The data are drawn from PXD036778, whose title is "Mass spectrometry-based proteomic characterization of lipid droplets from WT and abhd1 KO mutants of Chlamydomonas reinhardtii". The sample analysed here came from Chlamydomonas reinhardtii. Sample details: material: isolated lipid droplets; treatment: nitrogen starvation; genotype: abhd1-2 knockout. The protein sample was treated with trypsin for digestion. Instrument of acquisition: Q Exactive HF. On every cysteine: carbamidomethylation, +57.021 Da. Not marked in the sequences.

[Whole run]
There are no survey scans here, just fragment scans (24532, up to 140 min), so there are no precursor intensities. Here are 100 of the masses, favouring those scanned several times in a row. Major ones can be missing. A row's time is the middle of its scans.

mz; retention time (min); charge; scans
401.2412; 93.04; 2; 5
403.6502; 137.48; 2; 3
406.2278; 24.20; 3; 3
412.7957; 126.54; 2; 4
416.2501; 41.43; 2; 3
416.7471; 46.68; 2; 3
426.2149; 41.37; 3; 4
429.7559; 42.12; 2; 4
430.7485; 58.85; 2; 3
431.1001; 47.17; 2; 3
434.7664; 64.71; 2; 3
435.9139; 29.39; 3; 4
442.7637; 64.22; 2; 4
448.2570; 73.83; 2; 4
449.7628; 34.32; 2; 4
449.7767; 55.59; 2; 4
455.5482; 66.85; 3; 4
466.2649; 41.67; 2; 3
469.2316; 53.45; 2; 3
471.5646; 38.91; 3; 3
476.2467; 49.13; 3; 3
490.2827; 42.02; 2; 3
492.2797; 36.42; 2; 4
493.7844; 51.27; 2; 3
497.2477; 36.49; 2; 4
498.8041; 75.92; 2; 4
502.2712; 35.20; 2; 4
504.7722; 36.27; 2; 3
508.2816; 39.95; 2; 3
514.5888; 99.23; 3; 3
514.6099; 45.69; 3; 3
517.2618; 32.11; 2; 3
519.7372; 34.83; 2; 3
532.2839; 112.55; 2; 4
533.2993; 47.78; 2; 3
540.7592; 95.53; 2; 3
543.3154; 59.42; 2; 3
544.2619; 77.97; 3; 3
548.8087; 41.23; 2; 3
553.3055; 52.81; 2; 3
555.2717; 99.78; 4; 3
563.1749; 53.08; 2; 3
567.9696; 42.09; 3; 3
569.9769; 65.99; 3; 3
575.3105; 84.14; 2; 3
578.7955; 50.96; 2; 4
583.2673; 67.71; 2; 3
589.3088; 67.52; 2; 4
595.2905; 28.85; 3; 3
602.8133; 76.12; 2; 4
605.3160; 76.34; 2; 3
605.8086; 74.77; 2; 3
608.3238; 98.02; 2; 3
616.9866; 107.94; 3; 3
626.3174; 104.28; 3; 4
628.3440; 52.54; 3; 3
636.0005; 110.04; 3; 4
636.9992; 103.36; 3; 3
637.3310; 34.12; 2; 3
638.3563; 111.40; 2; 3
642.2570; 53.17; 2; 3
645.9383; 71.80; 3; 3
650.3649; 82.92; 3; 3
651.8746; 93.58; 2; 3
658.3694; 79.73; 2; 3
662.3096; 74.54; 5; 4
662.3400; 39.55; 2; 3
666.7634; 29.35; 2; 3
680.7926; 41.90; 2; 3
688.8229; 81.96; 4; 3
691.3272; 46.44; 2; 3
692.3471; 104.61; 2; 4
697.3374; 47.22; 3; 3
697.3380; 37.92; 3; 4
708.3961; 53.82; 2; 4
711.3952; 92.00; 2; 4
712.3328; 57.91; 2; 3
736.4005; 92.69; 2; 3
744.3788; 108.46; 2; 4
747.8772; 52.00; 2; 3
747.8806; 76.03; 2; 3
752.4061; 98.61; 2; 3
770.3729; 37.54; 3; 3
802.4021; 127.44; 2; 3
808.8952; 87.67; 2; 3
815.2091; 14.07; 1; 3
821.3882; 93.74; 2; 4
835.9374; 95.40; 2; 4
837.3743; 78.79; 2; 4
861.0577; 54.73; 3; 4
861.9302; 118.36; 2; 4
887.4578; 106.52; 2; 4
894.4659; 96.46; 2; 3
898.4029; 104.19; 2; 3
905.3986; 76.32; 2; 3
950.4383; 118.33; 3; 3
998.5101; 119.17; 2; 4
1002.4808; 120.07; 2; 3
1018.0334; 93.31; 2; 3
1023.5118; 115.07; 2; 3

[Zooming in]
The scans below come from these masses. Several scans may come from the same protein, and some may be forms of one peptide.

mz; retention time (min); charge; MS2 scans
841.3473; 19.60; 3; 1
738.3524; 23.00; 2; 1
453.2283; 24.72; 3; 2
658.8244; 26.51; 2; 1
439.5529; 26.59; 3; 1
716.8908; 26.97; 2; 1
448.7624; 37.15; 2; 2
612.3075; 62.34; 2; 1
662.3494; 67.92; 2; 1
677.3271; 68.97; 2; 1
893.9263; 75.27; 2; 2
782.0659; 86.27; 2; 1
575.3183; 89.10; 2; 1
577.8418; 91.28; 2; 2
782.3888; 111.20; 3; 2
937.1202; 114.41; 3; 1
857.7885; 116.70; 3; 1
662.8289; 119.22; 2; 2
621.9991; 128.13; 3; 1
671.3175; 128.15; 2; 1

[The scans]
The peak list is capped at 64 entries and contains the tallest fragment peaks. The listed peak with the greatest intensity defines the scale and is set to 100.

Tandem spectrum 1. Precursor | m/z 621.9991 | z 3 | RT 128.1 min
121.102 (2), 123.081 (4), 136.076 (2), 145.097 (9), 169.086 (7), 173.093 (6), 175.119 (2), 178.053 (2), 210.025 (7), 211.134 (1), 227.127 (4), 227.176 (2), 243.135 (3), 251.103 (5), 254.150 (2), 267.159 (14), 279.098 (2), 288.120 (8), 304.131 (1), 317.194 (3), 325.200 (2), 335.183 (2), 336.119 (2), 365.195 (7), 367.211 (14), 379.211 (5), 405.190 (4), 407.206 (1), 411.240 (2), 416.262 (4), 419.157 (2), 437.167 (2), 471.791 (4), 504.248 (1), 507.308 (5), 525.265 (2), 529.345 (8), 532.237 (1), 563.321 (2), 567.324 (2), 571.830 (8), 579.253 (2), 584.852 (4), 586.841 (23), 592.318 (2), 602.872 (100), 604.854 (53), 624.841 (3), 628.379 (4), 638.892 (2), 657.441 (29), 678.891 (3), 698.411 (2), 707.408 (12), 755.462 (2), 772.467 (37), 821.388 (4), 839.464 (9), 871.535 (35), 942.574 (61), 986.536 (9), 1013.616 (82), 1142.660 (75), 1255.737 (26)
Rank 1: TADYGTLEAAVDKLVAAR (99%)
From: ADP-ribosylglycohydrolase (CHLRE_11g477950v5, A0A2K3D8I0)
Marked peaks: y1 at 175.119, y3 at 317.194, y4 at 416.262, y5 at 529.345, y6 at 657.441, y7 at 772.467, y8 at 871.535, y9 at 942.574, y9++ at 471.791, y10 at 1013.616, y10++ at 507.308, y11 at 1142.660, y11++ at 571.830, y12 at 1255.737, y12++ at 628.379, y13++ at 678.891, y14++ at 707.408, b2 at 173.093, b3 at 288.120, y11-NH3++ at 563.321, a2 at 145.097, internal-LE at 243.135, internal-DY-CO at 251.103, internal-DY at 279.098, internal-DYG at 336.119, internal-DYGT at 437.167, imm(Y) at 136.076

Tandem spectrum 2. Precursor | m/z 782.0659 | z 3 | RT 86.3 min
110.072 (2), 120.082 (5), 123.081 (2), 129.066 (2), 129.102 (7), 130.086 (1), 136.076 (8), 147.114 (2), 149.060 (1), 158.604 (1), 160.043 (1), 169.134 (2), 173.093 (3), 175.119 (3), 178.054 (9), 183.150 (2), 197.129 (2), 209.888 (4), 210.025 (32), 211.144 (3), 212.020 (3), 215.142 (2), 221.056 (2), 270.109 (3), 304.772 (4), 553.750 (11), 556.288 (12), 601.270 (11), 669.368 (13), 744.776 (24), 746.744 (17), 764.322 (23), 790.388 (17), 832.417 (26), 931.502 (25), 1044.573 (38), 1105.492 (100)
Rank 1: YLAAHYAAEDPPLVYINHSAK as its M+1 isotope (90%)
From: ADP-ribosylglycohydrolase (CHLRE_11g477950v5, A0A2K3D8I0)
Marked peaks: y1 at 147.114, y6 at 669.368, y7 at 832.417, y8 at 931.502, y9 at 1044.573, b5 at 556.288, b7 at 790.388, b10 at 1105.492, y1-H2O at 129.102, y1-NH3 at 130.086, internal-PL-CO at 183.150, internal-PL at 211.144, imm(H) at 110.072, imm(Y) at 136.076

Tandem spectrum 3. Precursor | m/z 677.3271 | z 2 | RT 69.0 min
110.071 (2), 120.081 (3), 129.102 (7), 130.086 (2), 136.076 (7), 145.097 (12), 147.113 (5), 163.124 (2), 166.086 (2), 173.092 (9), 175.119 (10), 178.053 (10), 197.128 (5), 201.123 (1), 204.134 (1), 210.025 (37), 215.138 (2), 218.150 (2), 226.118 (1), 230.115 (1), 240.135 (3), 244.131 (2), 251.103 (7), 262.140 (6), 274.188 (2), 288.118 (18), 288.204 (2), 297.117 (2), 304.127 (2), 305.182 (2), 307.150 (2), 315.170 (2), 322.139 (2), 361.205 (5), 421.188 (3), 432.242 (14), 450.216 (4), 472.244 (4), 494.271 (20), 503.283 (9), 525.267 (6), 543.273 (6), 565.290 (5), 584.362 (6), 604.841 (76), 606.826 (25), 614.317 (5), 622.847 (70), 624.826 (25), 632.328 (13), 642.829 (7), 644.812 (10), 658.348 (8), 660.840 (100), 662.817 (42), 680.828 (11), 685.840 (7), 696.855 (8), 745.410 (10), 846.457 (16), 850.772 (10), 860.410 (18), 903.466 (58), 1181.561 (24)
Against scan 1, this peptide measures about 510.34 Da lighter. Recurring here: that scan's b2 and b3. Shifted by that mass: that scan's y8 to 361.205 (y3 here), y9 to 432.242 (y4 here), y10 to 503.283 (y5 here), y11 to 632.328 (y6 here), y12 to 745.410 (y7 here).
Rank 1: TADYGTLEAAVDK (99%)
From: ADP-ribosylglycohydrolase (CHLRE_11g477950v5, A0A2K3D8I0)
Marked peaks: y1 at 147.113, y2 at 262.140, y3 at 361.205, y4 at 432.242, y5 at 503.283, y6 at 632.328, y7 at 745.410, y8 at 846.457, y9 at 903.466, y11 at 1181.561, b2 at 173.092, b3 at 288.118, y1-H2O at 129.102, y1-NH3 at 130.086, y2-H2O at 244.131, y6-H2O at 614.317, y10-NH3++ at 525.267, a2 at 145.097, internal-YGT-H2O at 304.127, internal-YGT at 322.139, imm(Y) at 136.076

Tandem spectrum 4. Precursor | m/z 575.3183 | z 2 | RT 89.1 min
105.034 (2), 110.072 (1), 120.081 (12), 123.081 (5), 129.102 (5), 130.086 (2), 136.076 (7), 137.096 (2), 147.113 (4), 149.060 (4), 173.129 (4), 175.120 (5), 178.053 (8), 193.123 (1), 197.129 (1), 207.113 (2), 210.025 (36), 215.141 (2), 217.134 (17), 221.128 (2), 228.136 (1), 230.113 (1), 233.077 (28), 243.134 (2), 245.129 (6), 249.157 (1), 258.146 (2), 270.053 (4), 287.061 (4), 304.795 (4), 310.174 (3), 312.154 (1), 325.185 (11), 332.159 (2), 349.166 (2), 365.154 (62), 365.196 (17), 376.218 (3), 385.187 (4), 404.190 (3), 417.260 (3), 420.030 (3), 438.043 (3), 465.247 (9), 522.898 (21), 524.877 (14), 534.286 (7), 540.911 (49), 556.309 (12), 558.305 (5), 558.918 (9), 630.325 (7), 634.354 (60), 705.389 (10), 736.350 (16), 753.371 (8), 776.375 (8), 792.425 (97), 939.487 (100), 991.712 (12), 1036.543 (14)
Rank 1: IPFSAPNLYK (99%)
From: Uncharacterized protein (CHLRE_10g428650v5, A0A2K3D9N8)
Marked peaks: y1 at 147.113, y2 at 310.174, y5 at 634.354, y6 at 705.389, y7 at 792.425, y8 at 939.487, y9 at 1036.543, y1-H2O at 129.102, y1-NH3 at 130.086, internal-PF-CO at 217.134, internal-NL at 228.136, internal-PF at 245.129, internal-PNL at 325.185, internal-PFS at 332.159, imm(F) at 120.081, imm(Y) at 136.076

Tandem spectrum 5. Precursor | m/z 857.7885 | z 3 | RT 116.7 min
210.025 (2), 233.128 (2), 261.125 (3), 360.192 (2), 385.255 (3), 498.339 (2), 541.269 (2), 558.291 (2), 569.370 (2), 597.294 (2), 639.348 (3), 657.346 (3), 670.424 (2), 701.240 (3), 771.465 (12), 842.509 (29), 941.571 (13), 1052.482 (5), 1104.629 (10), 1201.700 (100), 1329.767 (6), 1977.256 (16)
Rank 1: TGNTALVGGSDPATGAPYVATTALPIR (90%)
From: Uncharacterized protein (CHLRE_18g750047v5, A0A2K3CNK7)
Marked peaks: y3 at 385.255, y4 at 498.339, y5 at 569.370, y6 at 670.424, y7 at 771.465, y8 at 842.509, y9 at 941.571, y10 at 1104.629, y11 at 1201.700, y13 at 1329.767, b6 at 558.291, b7 at 657.346, b6-NH3 at 541.269, b7-H2O at 639.348, b12-H2O at 1052.482, internal-PY-CO at 233.128, internal-PY at 261.125, internal-PYV at 360.192

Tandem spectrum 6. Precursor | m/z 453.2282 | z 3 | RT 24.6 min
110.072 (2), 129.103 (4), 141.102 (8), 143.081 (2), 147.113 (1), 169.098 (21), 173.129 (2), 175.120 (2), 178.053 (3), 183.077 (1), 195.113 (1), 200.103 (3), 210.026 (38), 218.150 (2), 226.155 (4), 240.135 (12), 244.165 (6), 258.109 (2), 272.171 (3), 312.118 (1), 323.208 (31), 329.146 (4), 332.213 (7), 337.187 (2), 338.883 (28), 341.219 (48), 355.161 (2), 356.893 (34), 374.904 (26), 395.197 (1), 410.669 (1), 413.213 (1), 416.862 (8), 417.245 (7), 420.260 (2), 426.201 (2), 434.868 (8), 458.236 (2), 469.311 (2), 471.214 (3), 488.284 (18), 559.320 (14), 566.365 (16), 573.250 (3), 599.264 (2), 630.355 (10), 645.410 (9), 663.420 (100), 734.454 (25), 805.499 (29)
Rank 1: AQEAAEGAAAAAQAK (90%)
From: ADP-ribosylglycohydrolase (CHLRE_11g477950v5, A0A2K3D8I0)
Marked peaks: y1 at 147.113, y2 at 218.150, y4 at 417.245, y5 at 488.284, y6 at 559.320, y7 at 630.355, b2 at 200.103, b3 at 329.146, b5 at 471.214, y1-H2O at 129.103, b2-NH3 at 183.077, b3-NH3 at 312.118

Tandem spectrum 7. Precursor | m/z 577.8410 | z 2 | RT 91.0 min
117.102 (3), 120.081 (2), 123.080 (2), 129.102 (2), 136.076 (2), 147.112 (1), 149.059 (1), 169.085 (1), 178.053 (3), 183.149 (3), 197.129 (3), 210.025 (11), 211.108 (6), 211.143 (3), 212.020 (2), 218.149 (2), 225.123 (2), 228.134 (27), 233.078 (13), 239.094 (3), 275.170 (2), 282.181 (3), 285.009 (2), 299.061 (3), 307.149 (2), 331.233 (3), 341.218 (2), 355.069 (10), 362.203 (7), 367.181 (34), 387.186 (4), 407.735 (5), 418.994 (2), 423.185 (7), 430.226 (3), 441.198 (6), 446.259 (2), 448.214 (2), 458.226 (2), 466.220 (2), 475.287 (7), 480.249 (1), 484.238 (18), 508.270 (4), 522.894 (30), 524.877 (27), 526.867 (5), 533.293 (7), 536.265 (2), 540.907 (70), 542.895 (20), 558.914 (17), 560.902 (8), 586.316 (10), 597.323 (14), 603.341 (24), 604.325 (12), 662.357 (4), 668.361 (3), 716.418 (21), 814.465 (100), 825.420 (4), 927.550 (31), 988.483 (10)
Rank 1: VQLPIASDLAK (99%)
From: Uncharacterized protein (CHLRE_18g750047v5, A0A2K3CNK7)
Marked peaks: y1 at 147.112, y2 at 218.149, y3 at 331.233, y4 at 446.259, y5 at 533.293, y6 at 604.325, y8 at 814.465, y8++ at 407.735, y9 at 927.550, b2 at 228.134, b3 at 341.218, y1-H2O at 129.102, y6-H2O at 586.316, b2-NH3 at 211.108, internal-PIA at 282.181, internal-IASD at 387.186, internal-PIASD at 484.238, internal-PIASDL at 597.323

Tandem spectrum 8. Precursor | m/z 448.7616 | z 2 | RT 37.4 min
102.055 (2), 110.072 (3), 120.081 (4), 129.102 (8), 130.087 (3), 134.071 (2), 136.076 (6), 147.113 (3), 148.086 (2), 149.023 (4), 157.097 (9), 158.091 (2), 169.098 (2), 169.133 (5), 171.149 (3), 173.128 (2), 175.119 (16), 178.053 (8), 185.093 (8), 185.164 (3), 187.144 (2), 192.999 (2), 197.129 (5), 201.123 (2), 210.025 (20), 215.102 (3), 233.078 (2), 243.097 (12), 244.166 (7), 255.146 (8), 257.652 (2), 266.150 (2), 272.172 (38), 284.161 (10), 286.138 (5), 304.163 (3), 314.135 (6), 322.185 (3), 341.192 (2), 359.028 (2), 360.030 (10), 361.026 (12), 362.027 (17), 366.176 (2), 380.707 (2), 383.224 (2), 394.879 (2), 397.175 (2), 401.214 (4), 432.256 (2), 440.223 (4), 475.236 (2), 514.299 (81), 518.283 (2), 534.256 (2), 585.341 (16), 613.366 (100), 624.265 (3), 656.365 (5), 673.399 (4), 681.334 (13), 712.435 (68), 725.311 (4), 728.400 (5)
Rank 1: SPVVIEPR (99%)
From: Uncharacterized protein (CHLRE_18g750047v5, A0A2K3CNK7)
Marked peaks: y1 at 175.119, y2 at 272.172, y3 at 401.214, y4 at 514.299, y4++ at 257.652, y5 at 613.366, y6 at 712.435, b2 at 185.093, b3 at 284.161, y1-NH3 at 158.091, y2-NH3 at 255.146, b3-H2O at 266.150, a2 at 157.097, internal-PV-CO at 169.133, internal-PV at 197.129, imm(E) at 102.055

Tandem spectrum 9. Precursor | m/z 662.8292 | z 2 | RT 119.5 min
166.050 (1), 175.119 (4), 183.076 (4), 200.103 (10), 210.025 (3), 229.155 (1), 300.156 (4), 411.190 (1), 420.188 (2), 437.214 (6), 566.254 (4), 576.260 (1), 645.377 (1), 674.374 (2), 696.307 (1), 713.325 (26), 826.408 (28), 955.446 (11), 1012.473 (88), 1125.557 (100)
Rank 1: AQLGEIFEFDR (99%)
From: Photosystem II CP47 reaction center protein (psbB, P37255)
Marked peaks: y1 at 175.119, y3 at 437.214, y4 at 566.254, y5 at 713.325, y6 at 826.408, y7 at 955.446, y8 at 1012.473, y9 at 1125.557, b2 at 200.103, y3-NH3 at 420.188, b2-NH3 at 183.076, internal-LGE at 300.156

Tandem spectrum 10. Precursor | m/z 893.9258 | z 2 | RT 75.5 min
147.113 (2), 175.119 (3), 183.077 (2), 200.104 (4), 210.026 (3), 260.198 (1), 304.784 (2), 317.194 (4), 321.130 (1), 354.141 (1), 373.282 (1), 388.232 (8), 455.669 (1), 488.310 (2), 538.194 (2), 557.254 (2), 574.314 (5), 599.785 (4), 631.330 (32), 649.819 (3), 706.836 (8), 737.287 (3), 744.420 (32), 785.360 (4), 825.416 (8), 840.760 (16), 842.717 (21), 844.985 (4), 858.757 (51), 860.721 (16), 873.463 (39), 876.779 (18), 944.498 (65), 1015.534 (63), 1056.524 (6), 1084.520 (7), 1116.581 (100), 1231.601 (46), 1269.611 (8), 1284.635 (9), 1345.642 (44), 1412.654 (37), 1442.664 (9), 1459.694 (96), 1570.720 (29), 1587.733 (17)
Rank 1: AQQNNDTAAELGWAAAR (99%)
From: ADP-ribosylglycohydrolase (CHLRE_11g477950v5, A0A2K3D8I0)
Marked peaks: y1 at 175.119, y3 at 317.194, y4 at 388.232, y5 at 574.314, y6 at 631.330, y7 at 744.420, y8 at 873.463, y9 at 944.498, y10 at 1015.534, y11 at 1116.581, y12 at 1231.601, y13 at 1345.642, y14 at 1459.694, y15 at 1587.733, b2 at 200.104, y14-NH3 at 1442.664, y15-NH3 at 1570.720, b2-NH3 at 183.077

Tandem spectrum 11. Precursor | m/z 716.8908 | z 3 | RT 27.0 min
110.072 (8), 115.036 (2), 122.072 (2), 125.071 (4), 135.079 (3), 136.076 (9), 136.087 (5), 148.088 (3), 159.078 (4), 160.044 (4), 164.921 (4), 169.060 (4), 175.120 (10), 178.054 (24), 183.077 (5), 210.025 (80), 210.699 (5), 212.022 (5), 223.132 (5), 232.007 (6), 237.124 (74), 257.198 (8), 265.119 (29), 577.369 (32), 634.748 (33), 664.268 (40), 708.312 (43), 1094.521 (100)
Rank 1: no reliable match

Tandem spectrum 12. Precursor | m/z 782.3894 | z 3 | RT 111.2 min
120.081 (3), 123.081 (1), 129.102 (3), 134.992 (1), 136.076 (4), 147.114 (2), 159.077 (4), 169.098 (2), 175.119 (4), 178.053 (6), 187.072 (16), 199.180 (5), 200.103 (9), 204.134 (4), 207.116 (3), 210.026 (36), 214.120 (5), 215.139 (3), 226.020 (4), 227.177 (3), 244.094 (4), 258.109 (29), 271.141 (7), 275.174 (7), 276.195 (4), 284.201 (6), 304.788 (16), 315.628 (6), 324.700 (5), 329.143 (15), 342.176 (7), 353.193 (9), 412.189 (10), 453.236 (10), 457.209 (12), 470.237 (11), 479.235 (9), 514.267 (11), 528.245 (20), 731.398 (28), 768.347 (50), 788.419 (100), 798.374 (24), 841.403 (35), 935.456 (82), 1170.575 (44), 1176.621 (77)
Rank 1: DAAAGAAAQAQTAAAGLM(+15.99)GSLNAAAGK (99%)
From: ADP-ribosylglycohydrolase (CHLRE_11g477950v5, A0A2K3D8I0)
Marked peaks: y1 at 147.114, y2 at 204.134, y3 at 275.174, y8 at 731.398, y9 at 788.419, y10 at 935.456, y13 at 1176.621, b2 at 187.072, b3 at 258.109, b4 at 329.143, b6 at 457.209, b7 at 528.245, b10 at 798.374, y1-H2O at 129.102, y6-NH3 at 514.267, a2 at 159.077, internal-AQ at 200.103, internal-AAA at 214.120, internal-AAQ at 271.141, internal-AAAQ at 342.176

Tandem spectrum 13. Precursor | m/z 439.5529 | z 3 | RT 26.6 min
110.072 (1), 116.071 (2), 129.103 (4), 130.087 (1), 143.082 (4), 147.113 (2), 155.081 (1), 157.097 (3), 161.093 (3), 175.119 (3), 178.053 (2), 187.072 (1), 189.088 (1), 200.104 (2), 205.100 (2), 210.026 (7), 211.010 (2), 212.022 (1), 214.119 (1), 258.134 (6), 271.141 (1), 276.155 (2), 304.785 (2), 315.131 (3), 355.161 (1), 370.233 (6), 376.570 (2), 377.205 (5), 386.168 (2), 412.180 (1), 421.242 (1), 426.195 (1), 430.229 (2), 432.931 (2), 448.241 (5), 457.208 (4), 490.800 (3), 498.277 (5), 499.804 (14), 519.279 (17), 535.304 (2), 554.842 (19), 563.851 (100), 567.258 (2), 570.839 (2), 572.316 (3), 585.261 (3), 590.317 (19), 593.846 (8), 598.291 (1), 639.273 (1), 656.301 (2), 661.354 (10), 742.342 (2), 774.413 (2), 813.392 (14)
Rank 1: AQDAAAGAAAAATEK (99%)
From: ADP-ribosylglycohydrolase (CHLRE_11g477950v5, A0A2K3D8I0)
Marked peaks: y1 at 147.113, y2 at 276.155, y3 at 377.205, y4 at 448.241, y5 at 519.279, y6 at 590.317, y7 at 661.354, b2 at 200.104, b3 at 315.131, b4 at 386.168, b5 at 457.208, b7 at 585.261, b8 at 656.301, y1-H2O at 129.103, y1-NH3 at 130.087, y4-H2O at 430.229, b7-H2O at 567.258, b8-NH3 at 639.273, internal-AAA at 214.119, internal-AAAG at 271.141

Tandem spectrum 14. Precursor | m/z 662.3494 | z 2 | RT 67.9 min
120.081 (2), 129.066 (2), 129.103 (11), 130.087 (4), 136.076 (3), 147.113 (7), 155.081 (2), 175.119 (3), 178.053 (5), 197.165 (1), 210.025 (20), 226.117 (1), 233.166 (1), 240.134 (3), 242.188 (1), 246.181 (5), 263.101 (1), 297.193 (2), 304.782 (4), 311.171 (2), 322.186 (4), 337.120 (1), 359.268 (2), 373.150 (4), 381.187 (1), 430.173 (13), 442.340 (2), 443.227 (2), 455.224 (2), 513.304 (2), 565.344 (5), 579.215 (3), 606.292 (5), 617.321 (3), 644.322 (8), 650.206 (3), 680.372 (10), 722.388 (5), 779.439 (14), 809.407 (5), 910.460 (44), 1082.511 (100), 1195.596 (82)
Rank 1: KLGDTSSLREAF (90%)
From: Photosystem II CP47 reaction center protein (psbB, P37255)
Marked peaks: y6 at 722.388, y7 at 809.407, y8 at 910.460, y10 at 1082.511, y11 at 1195.596, b2 at 242.188, imm(F) at 120.081

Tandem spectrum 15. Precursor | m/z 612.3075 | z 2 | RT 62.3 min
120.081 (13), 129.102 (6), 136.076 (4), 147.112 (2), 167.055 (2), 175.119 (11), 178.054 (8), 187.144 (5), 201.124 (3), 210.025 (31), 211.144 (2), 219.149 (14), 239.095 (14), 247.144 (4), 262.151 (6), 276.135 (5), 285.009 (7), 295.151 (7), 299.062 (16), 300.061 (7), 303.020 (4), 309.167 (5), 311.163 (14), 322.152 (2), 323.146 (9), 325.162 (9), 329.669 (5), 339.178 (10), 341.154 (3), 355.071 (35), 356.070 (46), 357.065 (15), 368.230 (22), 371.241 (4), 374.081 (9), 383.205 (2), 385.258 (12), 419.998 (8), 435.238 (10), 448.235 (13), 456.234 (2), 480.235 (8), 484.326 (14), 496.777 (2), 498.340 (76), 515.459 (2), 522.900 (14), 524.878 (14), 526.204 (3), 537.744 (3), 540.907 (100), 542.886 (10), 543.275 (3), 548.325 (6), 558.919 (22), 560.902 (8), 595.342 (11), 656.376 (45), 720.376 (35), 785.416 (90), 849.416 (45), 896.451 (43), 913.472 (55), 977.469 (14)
Rank 1: VFQEGDIIM(+15.99)R (99%)
From: Uncharacterized protein (CHLRE_10g428650v5, A0A2K3D9N8)
Marked peaks: y1 at 175.119, y2 at 322.152, y3 at 435.238, y4 at 548.325, y6 at 720.376, y7 at 849.416, y8 at 977.469, b2 at 247.144, y3-CH4SO at 371.241, y4-CH4SO at 484.326, y6-CH4SO at 656.376, y7-CH4SO at 785.416, y8-CH4SO at 913.472, y8-H2O++ at 480.235, a2 at 219.149, imm(F) at 120.081

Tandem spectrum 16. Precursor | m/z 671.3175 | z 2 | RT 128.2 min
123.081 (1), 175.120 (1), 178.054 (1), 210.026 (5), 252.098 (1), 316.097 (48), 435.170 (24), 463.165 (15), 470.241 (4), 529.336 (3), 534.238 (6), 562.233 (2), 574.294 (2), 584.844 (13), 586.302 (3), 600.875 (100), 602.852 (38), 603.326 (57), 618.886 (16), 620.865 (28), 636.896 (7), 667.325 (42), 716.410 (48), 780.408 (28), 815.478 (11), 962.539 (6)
Rank 1: (-17.03)-QGM(+15.99)FVLPFM(+15.99)TR (99%)
From: Photosystem II CP47 reaction center protein (psbB, P37255)
Marked peaks: y1 at 175.120, y5 at 667.325, y6 at 780.408, b3 at 316.097, b4 at 463.165, b5 at 562.233, y5-CH4SO at 603.326, y6-CH4SO at 716.410, y7-CH4SO at 815.478, b3-CH4SO at 252.098, a4 at 435.170, a5 at 534.238

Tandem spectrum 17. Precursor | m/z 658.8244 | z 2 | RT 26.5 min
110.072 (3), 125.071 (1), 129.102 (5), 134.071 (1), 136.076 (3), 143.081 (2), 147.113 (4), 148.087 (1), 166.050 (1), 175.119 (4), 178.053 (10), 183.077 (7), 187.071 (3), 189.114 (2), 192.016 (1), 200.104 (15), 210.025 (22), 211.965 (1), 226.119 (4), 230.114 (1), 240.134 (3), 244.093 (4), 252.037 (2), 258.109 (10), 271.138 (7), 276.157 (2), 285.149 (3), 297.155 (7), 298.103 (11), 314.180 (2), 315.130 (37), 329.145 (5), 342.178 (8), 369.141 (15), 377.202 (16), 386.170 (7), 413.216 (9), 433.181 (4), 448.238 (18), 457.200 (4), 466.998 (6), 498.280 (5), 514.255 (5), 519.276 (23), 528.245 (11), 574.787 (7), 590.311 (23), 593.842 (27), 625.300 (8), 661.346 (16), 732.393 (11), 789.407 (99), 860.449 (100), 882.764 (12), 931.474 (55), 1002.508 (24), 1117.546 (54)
The same neutral mass as scan 13, in a different charge state and at about the same time. Shared peaks include scan 13's b5, y1, y2, y3, y4, y5, y6 and y7.
Rank 1: AQDAAAGAAAAATEK (99%)
From: ADP-ribosylglycohydrolase (CHLRE_11g477950v5, A0A2K3D8I0)
Marked peaks: y1 at 147.113, y2 at 276.157, y3 at 377.202, y4 at 448.238, y5 at 519.276, y6 at 590.311, y7 at 661.346, y8 at 732.393, y9 at 789.407, y10 at 860.449, y11 at 931.474, y12 at 1002.508, y13 at 1117.546, b2 at 200.104, b3 at 315.130, b4 at 386.170, b5 at 457.200, b6 at 528.245, y1-H2O at 129.102, b2-NH3 at 183.077, b3-NH3 at 298.103, b4-NH3 at 369.141, internal-AA at 143.081, internal-DA at 187.071, internal-QD at 244.093, internal-DAA at 258.109, internal-AAAG at 271.138, internal-DAAA at 329.145

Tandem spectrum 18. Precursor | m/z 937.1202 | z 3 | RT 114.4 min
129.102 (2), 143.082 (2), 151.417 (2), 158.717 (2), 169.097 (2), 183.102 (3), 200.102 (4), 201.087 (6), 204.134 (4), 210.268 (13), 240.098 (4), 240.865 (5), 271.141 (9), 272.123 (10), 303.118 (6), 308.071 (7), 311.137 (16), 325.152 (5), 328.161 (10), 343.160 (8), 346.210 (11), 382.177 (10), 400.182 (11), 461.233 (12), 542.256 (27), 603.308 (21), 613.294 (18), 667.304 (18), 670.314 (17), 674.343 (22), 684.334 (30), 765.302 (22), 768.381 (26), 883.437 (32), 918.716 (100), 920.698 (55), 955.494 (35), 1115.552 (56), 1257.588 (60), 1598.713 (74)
Rank 1: AAEAQAAAAGAAEQAQAAAANAQQAAADAAGK (90%)
From: ADP-ribosylglycohydrolase (CHLRE_11g477950v5, A0A2K3D8I0)
Marked peaks: y2 at 204.134, y4 at 346.210, y5 at 461.233, y7 at 603.308, y8 at 674.343, y12 at 1115.552, b2 at 143.082, b3 at 272.123, b4 at 343.160, b6 at 542.256, b7 at 613.294, b8 at 684.334, b11 at 883.437, y1-H2O at 129.102, b4-H2O at 325.152, b8-NH3 at 667.304, internal-AAG at 200.102, internal-AQA at 271.141, internal-QAQ at 328.161, internal-AEAQ at 400.182

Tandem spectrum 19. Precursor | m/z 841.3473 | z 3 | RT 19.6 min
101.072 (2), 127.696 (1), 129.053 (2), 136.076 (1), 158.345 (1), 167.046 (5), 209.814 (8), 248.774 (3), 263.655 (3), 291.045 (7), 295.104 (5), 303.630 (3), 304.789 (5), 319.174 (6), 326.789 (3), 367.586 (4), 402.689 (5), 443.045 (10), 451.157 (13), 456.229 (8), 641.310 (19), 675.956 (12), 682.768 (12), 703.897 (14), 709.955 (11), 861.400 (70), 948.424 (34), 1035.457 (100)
Rank 1: not identified

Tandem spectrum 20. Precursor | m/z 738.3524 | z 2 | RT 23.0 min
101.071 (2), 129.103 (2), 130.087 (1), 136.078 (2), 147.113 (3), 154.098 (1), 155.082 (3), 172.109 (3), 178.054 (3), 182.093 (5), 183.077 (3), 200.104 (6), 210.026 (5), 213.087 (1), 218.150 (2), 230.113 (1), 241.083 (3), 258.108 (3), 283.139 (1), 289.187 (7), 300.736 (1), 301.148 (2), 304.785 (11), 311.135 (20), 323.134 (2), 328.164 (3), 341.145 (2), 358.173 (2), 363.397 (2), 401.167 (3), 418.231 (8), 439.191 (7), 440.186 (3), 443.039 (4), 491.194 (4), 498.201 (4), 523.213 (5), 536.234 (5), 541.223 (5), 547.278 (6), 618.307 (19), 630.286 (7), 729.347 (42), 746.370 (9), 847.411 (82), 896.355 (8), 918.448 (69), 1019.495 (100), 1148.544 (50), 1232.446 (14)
Rank 1: QAQETATQAEEAAK (99%)
From: ADP-ribosylglycohydrolase (CHLRE_11g477950v5, A0A2K3D8I0)
Marked peaks: y1 at 147.113, y2 at 218.150, y3 at 289.187, y4 at 418.231, y5 at 547.278, y6 at 618.307, y7 at 746.370, y8 at 847.411, y9 at 918.448, y10 at 1019.495, y11 at 1148.544, b2 at 200.104, b3 at 328.164, y1-H2O at 129.103, y1-NH3 at 130.087, y12-NH3++ at 630.286, b2-H2O at 182.093, b2-NH3 at 183.077, b3-NH3 at 311.135, b4-H2O at 439.191, b4-NH3 at 440.186, b5-NH3 at 541.223, a1 at 101.071, a2 at 172.109, parent-H2O++ at 729.347, internal-TQ at 230.113, internal-QE at 258.108, internal-AEEA at 401.167

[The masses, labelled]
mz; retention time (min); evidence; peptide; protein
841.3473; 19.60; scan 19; unassigned; -
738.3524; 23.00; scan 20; QAQETATQAEEAAK; ADP-ribosylglycohydrolase (A0A2K3D8I0)
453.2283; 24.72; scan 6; AQEAAEGAAAAAQAK; ADP-ribosylglycohydrolase (A0A2K3D8I0)
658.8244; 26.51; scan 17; AQDAAAGAAAAATEK; ADP-ribosylglycohydrolase (A0A2K3D8I0)
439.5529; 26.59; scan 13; AQDAAAGAAAAATEK; ADP-ribosylglycohydrolase (A0A2K3D8I0)
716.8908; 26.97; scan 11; unassigned; -
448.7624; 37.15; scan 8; SPVVIEPR; Uncharacterized protein (A0A2K3CNK7)
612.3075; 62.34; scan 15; VFQEGDIIM(+15.99)R; Uncharacterized protein (A0A2K3D9N8)
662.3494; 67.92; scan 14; KLGDTSSLREAF; psbB
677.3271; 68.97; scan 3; TADYGTLEAAVDK; ADP-ribosylglycohydrolase (A0A2K3D8I0)
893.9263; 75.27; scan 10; AQQNNDTAAELGWAAAR; ADP-ribosylglycohydrolase (A0A2K3D8I0)
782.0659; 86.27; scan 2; YLAAHYAAEDPPLVYINHSAK as its M+1 isotope; ADP-ribosylglycohydrolase (A0A2K3D8I0)
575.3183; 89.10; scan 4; IPFSAPNLYK; Uncharacterized protein (A0A2K3D9N8)
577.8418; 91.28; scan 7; VQLPIASDLAK; Uncharacterized protein (A0A2K3CNK7)
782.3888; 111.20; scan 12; DAAAGAAAQAQTAAAGLM(+15.99)GSLNAAAGK; ADP-ribosylglycohydrolase (A0A2K3D8I0)
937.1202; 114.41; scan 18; AAEAQAAAAGAAEQAQAAAANAQQAAADAAGK; ADP-ribosylglycohydrolase (A0A2K3D8I0)
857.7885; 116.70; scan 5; TGNTALVGGSDPATGAPYVATTALPIR; Uncharacterized protein (A0A2K3CNK7)
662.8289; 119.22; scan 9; AQLGEIFEFDR; psbB
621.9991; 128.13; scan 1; TADYGTLEAAVDKLVAAR; ADP-ribosylglycohydrolase (A0A2K3D8I0)
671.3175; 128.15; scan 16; (-17.03)-QGM(+15.99)FVLPFM(+15.99)TR; psbB

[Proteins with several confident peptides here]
- Scans 1, 2, 3, 6, 10, 12, 13, 17, 18 and 20: 9 peptides of ADP-ribosylglycohydrolase (CHLRE_11g477950v5, A0A2K3D8I0). These scans cover residues 94-114, 176-192, 318-335, 478-492, 511-542, 554-568, 742-755 and 923-949 of its 1011 residues.
- Scans 4 and 15: 2 peptides of Uncharacterized protein (CHLRE_10g428650v5, A0A2K3D9N8). These scans cover residues 410-419 and 522-531 of its 728 residues.
- Scans 5, 7 and 8: 3 peptides of Uncharacterized protein (CHLRE_18g750047v5, A0A2K3CNK7). These scans cover residues 2527-2537, 2862-2869 and 3551-3577 of its 4534 residues.
- Scans 9, 14 and 16: 3 peptides of Photosystem II CP47 reaction center protein (psbB, P37255). These scans cover residues 58-68, 424-434 and 497-508 of its 508 residues.